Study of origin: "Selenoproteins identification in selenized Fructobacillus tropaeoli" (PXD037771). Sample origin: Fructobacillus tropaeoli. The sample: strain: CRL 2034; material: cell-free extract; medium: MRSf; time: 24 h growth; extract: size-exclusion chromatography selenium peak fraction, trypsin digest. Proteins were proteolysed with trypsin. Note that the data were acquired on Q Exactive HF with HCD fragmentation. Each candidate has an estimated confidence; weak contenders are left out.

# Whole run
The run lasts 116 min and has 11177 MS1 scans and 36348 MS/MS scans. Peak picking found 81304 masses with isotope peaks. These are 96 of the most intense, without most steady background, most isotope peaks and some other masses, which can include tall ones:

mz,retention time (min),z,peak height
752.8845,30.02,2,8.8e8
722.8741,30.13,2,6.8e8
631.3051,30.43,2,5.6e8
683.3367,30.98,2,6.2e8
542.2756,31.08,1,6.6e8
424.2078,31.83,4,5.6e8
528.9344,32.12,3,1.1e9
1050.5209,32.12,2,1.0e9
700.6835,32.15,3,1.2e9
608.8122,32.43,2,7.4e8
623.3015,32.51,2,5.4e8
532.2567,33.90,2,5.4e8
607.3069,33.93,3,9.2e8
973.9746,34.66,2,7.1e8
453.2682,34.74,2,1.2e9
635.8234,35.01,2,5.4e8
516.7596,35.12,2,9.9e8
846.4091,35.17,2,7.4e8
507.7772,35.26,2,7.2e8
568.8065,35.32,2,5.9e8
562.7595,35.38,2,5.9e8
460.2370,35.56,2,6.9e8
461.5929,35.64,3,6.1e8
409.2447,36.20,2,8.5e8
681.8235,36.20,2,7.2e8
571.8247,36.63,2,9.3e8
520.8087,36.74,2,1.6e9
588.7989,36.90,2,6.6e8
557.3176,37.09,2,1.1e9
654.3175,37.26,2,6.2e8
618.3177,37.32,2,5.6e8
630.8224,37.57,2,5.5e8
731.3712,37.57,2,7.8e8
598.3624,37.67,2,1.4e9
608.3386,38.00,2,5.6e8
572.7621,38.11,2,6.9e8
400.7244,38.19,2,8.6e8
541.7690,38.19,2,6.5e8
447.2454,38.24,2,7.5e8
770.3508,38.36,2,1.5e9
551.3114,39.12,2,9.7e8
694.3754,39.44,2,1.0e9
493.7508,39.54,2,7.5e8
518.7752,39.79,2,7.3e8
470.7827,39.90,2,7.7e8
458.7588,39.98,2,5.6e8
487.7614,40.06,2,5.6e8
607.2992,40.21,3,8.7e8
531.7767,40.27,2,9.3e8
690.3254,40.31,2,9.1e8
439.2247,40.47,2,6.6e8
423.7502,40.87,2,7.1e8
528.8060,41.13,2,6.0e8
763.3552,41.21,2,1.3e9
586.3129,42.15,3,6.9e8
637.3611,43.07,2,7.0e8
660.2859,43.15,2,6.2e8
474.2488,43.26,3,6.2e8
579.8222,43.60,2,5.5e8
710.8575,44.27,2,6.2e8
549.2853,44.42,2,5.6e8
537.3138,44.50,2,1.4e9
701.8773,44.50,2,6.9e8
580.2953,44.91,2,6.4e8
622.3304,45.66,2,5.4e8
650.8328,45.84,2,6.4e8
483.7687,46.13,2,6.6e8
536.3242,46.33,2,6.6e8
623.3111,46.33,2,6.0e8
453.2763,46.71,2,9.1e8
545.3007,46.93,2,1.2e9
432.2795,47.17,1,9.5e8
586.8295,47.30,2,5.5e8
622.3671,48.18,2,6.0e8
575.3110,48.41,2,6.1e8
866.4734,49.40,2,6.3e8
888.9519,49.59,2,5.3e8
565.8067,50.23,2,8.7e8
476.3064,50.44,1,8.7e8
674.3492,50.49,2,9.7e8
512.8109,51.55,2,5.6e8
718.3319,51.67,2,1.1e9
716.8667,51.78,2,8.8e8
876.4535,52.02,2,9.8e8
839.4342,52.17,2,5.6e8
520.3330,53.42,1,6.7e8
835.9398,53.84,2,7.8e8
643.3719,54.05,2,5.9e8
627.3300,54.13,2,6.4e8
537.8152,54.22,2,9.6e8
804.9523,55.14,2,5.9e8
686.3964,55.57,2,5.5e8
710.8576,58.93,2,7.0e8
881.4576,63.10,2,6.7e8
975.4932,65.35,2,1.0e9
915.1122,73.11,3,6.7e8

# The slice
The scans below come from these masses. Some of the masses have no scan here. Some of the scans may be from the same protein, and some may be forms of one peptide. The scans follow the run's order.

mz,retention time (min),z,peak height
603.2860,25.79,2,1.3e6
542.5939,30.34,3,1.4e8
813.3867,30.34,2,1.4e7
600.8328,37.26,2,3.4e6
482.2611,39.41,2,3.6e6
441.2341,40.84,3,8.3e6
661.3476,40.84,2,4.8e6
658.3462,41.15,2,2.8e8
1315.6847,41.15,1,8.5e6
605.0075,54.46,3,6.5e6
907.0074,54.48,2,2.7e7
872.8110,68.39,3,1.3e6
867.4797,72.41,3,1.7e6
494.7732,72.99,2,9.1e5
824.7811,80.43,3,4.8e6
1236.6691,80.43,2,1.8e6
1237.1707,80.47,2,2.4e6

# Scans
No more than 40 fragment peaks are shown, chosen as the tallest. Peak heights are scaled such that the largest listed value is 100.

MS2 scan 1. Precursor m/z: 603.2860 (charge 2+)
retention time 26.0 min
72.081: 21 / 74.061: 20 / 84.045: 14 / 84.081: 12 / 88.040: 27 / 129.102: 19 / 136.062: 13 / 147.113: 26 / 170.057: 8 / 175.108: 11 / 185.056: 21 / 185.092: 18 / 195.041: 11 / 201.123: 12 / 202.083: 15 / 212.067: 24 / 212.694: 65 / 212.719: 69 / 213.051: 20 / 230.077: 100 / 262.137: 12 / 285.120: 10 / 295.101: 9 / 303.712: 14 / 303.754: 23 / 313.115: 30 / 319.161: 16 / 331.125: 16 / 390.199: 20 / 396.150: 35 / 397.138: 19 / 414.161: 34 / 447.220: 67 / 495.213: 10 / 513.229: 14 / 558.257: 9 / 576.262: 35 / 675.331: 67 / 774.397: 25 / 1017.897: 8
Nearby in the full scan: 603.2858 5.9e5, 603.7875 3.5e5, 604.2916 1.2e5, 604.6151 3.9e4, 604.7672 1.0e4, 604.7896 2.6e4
Fragment assignments: 147.113 [y1]; 262.137 [y2]; 319.161 [y3]; 390.199 [y4]; 447.220 [y5]; 576.262 [y6]; 675.331 [y7]; 774.397 [y8]; 230.077 [b2]; 331.125 [b3]; 129.102 [y1-H2O]; 558.257 [y6-H2O]; 212.067 [b2-H2O]; 213.051 [b2-NH3]; 313.115 [b3-H2O]; 414.161 [b4-H2O]; 513.229 [b5-H2O]; 88.040 [a1]; 202.083 [a2]; 201.123 [int TV]; 72.081 [immonium V]; 74.061 [immonium T]; 84.045 [immonium E-H2O]; 84.081 [immonium K-NH3]
Candidate sequences:
- DNTTVVEGAGDK: firm
Source protein: Chaperonin GroEL (groEL, A0A3F3GZF0)

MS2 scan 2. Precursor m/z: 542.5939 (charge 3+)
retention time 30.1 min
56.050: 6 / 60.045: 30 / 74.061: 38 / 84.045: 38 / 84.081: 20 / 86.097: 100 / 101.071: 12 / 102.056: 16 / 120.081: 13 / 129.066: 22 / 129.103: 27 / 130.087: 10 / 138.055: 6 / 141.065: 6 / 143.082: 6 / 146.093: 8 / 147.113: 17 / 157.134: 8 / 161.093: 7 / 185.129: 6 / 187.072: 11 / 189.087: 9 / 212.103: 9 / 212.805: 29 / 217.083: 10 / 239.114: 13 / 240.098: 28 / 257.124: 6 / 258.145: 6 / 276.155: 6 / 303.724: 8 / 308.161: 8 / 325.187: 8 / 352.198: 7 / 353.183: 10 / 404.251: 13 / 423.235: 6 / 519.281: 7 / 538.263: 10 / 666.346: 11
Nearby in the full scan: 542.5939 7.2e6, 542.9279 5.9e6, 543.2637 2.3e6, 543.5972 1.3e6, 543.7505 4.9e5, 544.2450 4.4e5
Fragment assignments: 147.113 [y1]; 74.061 [y1^2+]; 276.155 [y2]; 404.251 [y3]; 519.281 [y4]; 666.346 [y5]; 257.124 [b2]; 129.103 [y1-H2O]; 130.087 [y1-NH3]; 258.145 [y2-H2O]; 239.114 [b2-H2O]; 240.098 [b2-NH3]; 352.198 [b3-H2O]; 353.183 [b3-NH3]; 423.235 [b4-H2O]; 538.263 [b5-H2O]; 101.071 [a1]; 157.134 [int IA-CO]; 161.093 [int ST-CO]; 185.129 [int IA]; 187.072 [int AD]; 189.087 [int ST]; 217.083 [int SE]; 60.045 [immonium S]; 84.045 [immonium E-H2O]; 84.081 [immonium K-NH3]; 86.097 [immonium L/I]; 102.056 [immonium E]; 120.081 [immonium F]
Candidate sequences:
- QQIADSTSEFDKEK: good
Source protein: Chaperonin GroEL (groEL, A0A3F3GZF0)

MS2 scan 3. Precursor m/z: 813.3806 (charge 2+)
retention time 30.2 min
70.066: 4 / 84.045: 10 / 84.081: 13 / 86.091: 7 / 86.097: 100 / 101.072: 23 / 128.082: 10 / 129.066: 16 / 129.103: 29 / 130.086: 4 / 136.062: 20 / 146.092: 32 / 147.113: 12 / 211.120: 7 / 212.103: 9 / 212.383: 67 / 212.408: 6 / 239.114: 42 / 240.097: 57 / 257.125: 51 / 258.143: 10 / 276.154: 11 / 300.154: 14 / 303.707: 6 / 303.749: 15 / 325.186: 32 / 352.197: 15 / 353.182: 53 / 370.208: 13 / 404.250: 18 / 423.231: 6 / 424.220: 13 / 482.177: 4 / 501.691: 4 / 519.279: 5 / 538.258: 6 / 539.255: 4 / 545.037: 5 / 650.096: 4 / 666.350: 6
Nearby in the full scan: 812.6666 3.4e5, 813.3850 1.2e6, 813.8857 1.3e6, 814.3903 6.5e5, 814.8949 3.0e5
The same neutral mass as scan 2, in a different charge state and at about the same time. The peaks in common include scan 2's b2, y1, y2, y3, y4 and y5.
Fragment assignments: 147.113 [y1]; 276.154 [y2]; 404.250 [y3]; 519.279 [y4]; 666.350 [y5]; 257.125 [b2]; 370.208 [b3]; 129.103 [y1-H2O]; 130.086 [y1-NH3]; 258.143 [y2-H2O]; 239.114 [b2-H2O]; 240.097 [b2-NH3]; 352.197 [b3-H2O]; 353.182 [b3-NH3]; 423.231 [b4-H2O]; 424.220 [b4-NH3]; 538.258 [b5-H2O]; 101.072 [a1]; 300.154 [int IAD]; 84.045 [immonium E-H2O]; 84.081 [immonium K-NH3]; 86.097 [immonium L/I]
Candidate sequences:
- QQIADSTSEFDKEK: good
Source protein: Chaperonin GroEL (groEL, A0A3F3GZF0)

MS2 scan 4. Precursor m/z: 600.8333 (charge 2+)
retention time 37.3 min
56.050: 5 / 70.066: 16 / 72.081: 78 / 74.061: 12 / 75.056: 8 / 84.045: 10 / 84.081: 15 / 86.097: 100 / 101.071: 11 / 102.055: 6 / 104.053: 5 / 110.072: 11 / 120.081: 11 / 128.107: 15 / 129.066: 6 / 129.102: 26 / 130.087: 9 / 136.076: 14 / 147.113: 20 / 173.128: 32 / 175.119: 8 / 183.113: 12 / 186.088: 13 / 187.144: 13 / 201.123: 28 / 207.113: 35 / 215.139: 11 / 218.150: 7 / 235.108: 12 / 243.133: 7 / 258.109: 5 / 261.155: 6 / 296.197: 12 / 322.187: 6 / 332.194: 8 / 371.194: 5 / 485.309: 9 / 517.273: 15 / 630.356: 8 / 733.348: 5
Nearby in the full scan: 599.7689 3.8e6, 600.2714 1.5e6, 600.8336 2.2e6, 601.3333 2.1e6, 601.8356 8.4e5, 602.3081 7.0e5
Fragment assignments: 147.113 [y1]; 261.155 [y2]; 332.194 [y3]; 517.273 [y5]; 630.356 [y6]; 201.123 [b2]; 129.102 [y1-H2O]; 130.087 [y1-NH3]; 183.113 [b2-H2O]; 296.197 [b3-H2O]; 173.128 [a2]; 186.088 [int GQ]; 187.144 [int TI-CO]; 215.139 [int TI]; 243.133 [int IE]; 258.109 [int EQ]; 371.194 [int IEQ]; 72.081 [immonium V]; 74.061 [immonium T]; 84.045 [immonium E-H2O]; 84.081 [immonium K-NH3]; 86.097 [immonium L/I]; 101.071 [immonium Q]; 102.055 [immonium E]
Candidate sequences:
- VTIEQLGQANK: firm
Source protein: Chaperonin GroEL (groEL, A0A3F3GZF0)

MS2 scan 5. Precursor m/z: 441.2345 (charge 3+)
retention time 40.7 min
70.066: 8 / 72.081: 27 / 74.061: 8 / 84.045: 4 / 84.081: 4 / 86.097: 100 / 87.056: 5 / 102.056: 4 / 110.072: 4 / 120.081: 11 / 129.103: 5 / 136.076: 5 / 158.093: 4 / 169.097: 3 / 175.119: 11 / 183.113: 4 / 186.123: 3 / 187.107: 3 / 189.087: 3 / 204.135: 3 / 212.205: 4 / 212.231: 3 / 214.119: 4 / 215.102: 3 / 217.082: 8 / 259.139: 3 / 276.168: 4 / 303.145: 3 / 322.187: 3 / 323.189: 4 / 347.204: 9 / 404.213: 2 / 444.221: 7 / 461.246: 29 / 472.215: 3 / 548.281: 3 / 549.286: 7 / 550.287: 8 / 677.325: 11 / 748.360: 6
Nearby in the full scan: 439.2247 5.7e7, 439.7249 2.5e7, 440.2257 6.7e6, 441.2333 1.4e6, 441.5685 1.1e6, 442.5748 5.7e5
Fragment assignments: 175.119 [y1]; 276.168 [y2]; 347.204 [y3]; 461.246 [y4]; 323.189 [y6^2+]; 677.325 [b5]; 748.360 [b6]; 158.093 [y1-NH3]; 259.139 [y2-NH3]; 444.221 [y4-NH3]; 303.145 [b2-NH3]; 74.061 [immonium T]; 84.045 [immonium E-H2O]; 86.097 [immonium L/I]; 87.056 [immonium N]; 102.056 [immonium E]; 136.076 [immonium Y]
Candidate sequences:
- YRIEDALNATR: firm
Source protein: Chaperonin GroEL (groEL, A0A3F3GZF0)

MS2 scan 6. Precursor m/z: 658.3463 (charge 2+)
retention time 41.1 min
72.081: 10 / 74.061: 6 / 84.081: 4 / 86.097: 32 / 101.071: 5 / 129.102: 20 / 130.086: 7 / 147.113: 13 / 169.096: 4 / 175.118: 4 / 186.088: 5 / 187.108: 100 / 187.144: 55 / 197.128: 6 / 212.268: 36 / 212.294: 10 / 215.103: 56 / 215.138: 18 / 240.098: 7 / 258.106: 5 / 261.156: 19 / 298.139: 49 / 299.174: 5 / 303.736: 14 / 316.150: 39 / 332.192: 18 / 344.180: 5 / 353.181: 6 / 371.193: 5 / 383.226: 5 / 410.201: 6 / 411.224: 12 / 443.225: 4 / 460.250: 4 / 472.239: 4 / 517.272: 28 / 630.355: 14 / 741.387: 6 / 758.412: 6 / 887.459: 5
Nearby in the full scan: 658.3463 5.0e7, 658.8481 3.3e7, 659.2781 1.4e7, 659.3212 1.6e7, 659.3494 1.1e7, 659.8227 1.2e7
Compared with scan 4, this peptide measures about 115.03 Da heavier. Shared peaks include that scan's y1, y2, y3, y5 and y6. Shifted by that mass: that scan's b2 to 316.150 (b3 here).
Fragment assignments: 147.113 [y1]; 261.156 [y2]; 332.192 [y3]; 460.250 [y4]; 517.272 [y5]; 630.355 [y6]; 758.412 [y7]; 887.459 [y8]; 215.103 [b2]; 316.150 [b3]; 129.102 [y1-H2O]; 130.086 [y1-NH3]; 443.225 [y4-NH3]; 741.387 [y7-NH3]; 298.139 [b3-H2O]; 411.224 [b4-H2O]; 187.108 [a2]; 186.088 [int GQ]; 187.144 [int TI-CO]; 197.128 [int TI-H2O]; 215.138 [int TI]; 240.098 [int EQ-H2O]; 258.106 [int EQ]; 299.174 [int QLG]; 344.180 [int TIE]; 353.181 [int IEQ-H2O]; 371.193 [int IEQ]; 472.239 [int TIEQ]; 72.081 [immonium V]; 74.061 [immonium T]; 84.081 [immonium K-NH3]; 86.097 [immonium L/I]; 101.071 [immonium Q]
Candidate sequences:
- DVTIEQLGQANK: firm
Source protein: Chaperonin GroEL (groEL, A0A3F3GZF0)

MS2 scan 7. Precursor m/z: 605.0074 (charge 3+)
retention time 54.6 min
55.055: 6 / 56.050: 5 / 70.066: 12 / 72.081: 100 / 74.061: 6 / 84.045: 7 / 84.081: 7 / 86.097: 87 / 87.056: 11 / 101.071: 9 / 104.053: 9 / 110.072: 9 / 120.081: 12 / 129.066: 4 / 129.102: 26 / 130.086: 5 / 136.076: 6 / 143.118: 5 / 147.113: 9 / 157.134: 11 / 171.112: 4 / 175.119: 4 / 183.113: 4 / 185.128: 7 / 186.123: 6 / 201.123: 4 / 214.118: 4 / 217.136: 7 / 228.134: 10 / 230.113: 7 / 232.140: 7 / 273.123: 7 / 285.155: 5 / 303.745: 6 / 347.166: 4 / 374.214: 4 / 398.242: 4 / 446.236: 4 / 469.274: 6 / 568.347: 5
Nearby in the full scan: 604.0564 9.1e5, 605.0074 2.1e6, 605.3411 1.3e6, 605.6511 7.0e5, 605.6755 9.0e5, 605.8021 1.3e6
Fragment assignments: 147.113 [y1]; 74.061 [y1^2+]; 185.128 [b2]; 398.242 [b5]; 469.274 [b6]; 568.347 [b7]; 129.102 [y1-H2O]; 130.086 [y1-NH3]; 157.134 [a2]; 101.071 [int AG-CO]; 129.066 [int AG]; 143.118 [int VA-CO]; 171.112 [int VA]; 186.123 [int NV-CO]; 214.118 [int NV]; 228.134 [int IN]; 285.155 [int AGGV]; 72.081 [immonium V]; 84.045 [immonium E-H2O]; 84.081 [immonium K-NH3]; 86.097 [immonium L/I]; 87.056 [immonium N]
Candidate sequences:
- LAGGVAVINVGAATETELK: good
Source protein: Chaperonin GroEL (groEL, A0A3F3GZF0)

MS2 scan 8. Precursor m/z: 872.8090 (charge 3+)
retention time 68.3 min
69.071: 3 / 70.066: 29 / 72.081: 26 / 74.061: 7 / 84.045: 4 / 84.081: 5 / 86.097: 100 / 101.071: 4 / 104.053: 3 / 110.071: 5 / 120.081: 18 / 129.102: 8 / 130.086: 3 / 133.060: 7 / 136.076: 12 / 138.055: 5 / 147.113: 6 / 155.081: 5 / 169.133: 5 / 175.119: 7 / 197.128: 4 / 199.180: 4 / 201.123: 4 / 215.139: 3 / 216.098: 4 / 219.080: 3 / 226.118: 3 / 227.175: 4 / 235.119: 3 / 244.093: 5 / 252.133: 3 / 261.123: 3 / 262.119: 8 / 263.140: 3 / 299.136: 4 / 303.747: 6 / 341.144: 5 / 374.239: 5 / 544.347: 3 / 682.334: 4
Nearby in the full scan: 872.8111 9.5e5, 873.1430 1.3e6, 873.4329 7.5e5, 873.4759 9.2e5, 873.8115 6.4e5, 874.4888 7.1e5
Fragment assignments: 147.113 [y1]; 74.061 [y1^2+]; 374.239 [y3]; 544.347 [y5]; 129.102 [y1-H2O]; 130.086 [y1-NH3]; 197.128 [int LT-H2O]; 199.180 [int IL-CO]; 201.123 [int TV]; 215.139 [int LT]; 216.098 [int TGG]; 219.080 [int AM(ox)]; 227.175 [int IL]; 72.081 [immonium V]; 84.045 [immonium E-H2O]; 84.081 [immonium K-NH3]; 86.097 [immonium L/I]; 104.053 [immonium M]
Candidate sequences:
- KAM(ox)LEDIAILTGGTVVTDDLGLNLK: tentative
Source protein: Chaperonin GroEL (groEL, A0A3F3GZF0), if the peptide is right

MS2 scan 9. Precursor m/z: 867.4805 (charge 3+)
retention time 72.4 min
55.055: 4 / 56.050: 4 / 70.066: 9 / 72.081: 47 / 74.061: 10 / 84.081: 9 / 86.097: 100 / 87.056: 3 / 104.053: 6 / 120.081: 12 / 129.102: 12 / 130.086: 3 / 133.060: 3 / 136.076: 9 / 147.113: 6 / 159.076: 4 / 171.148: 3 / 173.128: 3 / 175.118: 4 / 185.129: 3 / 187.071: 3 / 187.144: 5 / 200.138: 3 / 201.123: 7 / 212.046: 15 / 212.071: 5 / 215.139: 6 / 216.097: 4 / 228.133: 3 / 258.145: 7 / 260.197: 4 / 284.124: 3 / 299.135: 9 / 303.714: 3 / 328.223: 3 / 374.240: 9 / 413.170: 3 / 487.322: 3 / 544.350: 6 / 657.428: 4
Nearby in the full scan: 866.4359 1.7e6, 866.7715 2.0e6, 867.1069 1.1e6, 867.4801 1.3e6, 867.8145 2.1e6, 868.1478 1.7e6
Fragment assignments: 147.113 [y1]; 74.061 [y1^2+]; 260.197 [y2]; 374.240 [y3]; 487.322 [y4]; 544.350 [y5]; 657.428 [y6]; 200.138 [b2]; 129.102 [y1-H2O]; 130.086 [y1-NH3]; 159.076 [int TG]; 173.128 [int TV-CO]; 185.129 [int IA]; 187.144 [int LT-CO]; 201.123 [int TV]; 215.139 [int LT]; 216.097 [int TGG]; 228.133 [int LN]; 258.145 [int GTV]; 328.223 [int ILT]; 72.081 [immonium V]; 84.081 [immonium K-NH3]; 86.097 [immonium L/I]; 87.056 [immonium N]; 104.053 [immonium M]
Candidate sequences:
- KAMLEDIAILTGGTVVTDDLGLNLK: good
Source protein: Chaperonin GroEL (groEL, A0A3F3GZF0)

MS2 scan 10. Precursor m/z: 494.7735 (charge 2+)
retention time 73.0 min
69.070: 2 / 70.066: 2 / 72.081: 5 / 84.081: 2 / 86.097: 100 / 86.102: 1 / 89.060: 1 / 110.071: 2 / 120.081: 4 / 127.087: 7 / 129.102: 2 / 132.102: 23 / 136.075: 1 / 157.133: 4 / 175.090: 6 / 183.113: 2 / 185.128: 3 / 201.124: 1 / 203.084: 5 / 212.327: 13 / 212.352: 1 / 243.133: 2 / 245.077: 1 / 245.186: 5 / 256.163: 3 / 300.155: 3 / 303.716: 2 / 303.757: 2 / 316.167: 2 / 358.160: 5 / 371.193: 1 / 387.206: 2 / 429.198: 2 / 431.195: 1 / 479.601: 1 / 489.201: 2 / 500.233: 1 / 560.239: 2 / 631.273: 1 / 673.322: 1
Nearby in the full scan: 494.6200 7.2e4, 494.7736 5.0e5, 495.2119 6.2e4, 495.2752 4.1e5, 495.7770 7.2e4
Fragment assignments: 132.102 [y1]; 245.186 [y2]; 203.084 [b2]; 316.167 [b3]; 560.239 [b5]; 673.322 [b6]; 175.090 [a2]; 157.133 [int IA-CO]; 185.128 [int IA]; 243.133 [int LE]; 245.077 [int ED]; 300.155 [int DIA]; 358.160 [int LED]; 429.198 [int EDIA]; 489.201 [int MLED]; 86.097 [immonium L/I]
Candidate sequences:
- AMLEDIAIL: firm
Source protein: Chaperonin GroEL (groEL, A0A3F3GZF0)

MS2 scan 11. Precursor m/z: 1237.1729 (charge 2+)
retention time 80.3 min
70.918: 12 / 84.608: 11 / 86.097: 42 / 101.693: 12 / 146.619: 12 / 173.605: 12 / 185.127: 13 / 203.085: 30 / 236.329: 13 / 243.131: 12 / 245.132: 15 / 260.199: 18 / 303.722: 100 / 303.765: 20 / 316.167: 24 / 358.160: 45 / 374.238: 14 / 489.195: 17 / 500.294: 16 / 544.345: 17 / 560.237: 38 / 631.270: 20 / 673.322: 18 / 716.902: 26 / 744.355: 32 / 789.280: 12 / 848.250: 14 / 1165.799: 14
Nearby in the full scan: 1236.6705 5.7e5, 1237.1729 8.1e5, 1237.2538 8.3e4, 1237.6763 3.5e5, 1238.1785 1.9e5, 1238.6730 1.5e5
Fragment assignments: 260.199 [y2]; 374.238 [y3]; 544.345 [y5]; 203.085 [b2]; 316.167 [b3]; 560.237 [b5]; 673.322 [b6]; 744.355 [b7]; 358.160 [int LED]; 86.097 [immonium L/I]
Candidate sequences:
- AMLEDIAILTGGTVVTDDLGLNLK at M+1: good
Source protein: Chaperonin GroEL (groEL, A0A3F3GZF0)

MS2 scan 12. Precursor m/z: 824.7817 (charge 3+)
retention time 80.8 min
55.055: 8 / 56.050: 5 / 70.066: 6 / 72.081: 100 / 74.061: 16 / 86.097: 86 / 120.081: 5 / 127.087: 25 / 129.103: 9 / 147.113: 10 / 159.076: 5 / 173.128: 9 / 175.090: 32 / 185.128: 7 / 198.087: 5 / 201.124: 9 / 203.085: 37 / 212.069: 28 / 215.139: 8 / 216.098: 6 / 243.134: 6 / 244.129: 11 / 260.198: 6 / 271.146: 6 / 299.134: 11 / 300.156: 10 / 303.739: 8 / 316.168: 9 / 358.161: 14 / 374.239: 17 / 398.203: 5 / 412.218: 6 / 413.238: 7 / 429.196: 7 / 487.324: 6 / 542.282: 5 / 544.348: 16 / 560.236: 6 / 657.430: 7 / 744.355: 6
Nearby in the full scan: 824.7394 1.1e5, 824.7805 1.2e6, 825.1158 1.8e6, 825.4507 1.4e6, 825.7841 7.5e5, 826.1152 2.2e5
Relative to scan 9, this peptide measures about 128.10 Da lighter. Recurring here: scan 9's y1, y1^2+, y2, y3, y4, y5 and y6.
Fragment assignments: 147.113 [y1]; 74.061 [y1^2+]; 260.198 [y2]; 374.239 [y3]; 487.324 [y4]; 544.348 [y5]; 657.430 [y6]; 203.085 [b2]; 316.168 [b3]; 560.236 [b5]; 744.355 [b7]; 129.103 [y1-H2O]; 175.090 [a2]; 159.076 [int TG]; 173.128 [int TV-CO]; 185.128 [int IA]; 198.087 [int TGG-H2O]; 201.124 [int TV]; 215.139 [int LT]; 216.098 [int TGG]; 243.134 [int LE]; 300.156 [int DIA]; 358.161 [int LED]; 413.238 [int DIAI]; 429.196 [int EDIA]; 72.081 [immonium V]; 86.097 [immonium L/I]
Candidate sequences:
- AMLEDIAILTGGTVVTDDLGLNLK: good
Source protein: Chaperonin GroEL (groEL, A0A3F3GZF0)

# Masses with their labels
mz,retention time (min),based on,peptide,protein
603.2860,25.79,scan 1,DNTTVVEGAGDK,groEL
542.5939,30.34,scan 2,QQIADSTSEFDKEK,groEL
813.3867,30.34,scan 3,QQIADSTSEFDKEK,groEL
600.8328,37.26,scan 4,VTIEQLGQANK,groEL
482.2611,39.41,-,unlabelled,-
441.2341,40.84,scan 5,YRIEDALNATR,groEL
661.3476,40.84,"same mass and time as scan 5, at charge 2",YRIEDALNATR,groEL
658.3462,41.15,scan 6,DVTIEQLGQANK,groEL
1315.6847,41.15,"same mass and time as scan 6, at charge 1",DVTIEQLGQANK,groEL
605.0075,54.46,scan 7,LAGGVAVINVGAATETELK,groEL
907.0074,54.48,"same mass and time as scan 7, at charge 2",LAGGVAVINVGAATETELK,groEL
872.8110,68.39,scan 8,KAM(ox)LEDIAILTGGTVVTDDLGLNLK (uncertain),"groEL, if the peptide is right"
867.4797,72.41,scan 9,KAMLEDIAILTGGTVVTDDLGLNLK,groEL
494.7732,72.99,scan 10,AMLEDIAIL,groEL
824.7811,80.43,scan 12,AMLEDIAILTGGTVVTDDLGLNLK,groEL
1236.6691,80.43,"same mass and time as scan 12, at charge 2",AMLEDIAILTGGTVVTDDLGLNLK,groEL
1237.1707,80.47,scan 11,AMLEDIAILTGGTVVTDDLGLNLK at M+1,groEL

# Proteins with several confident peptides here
- Scans 1, 2, 3, 4, 5, 6, 7, 9, 10, 11 and 12: 9 peptides of Chaperonin GroEL (groEL, A0A3F3GZF0). These scans cover residues 284-320, 326-337, 349-362, 370-388 and 392-402 of its 540 residues. Scan 8 may belong here too.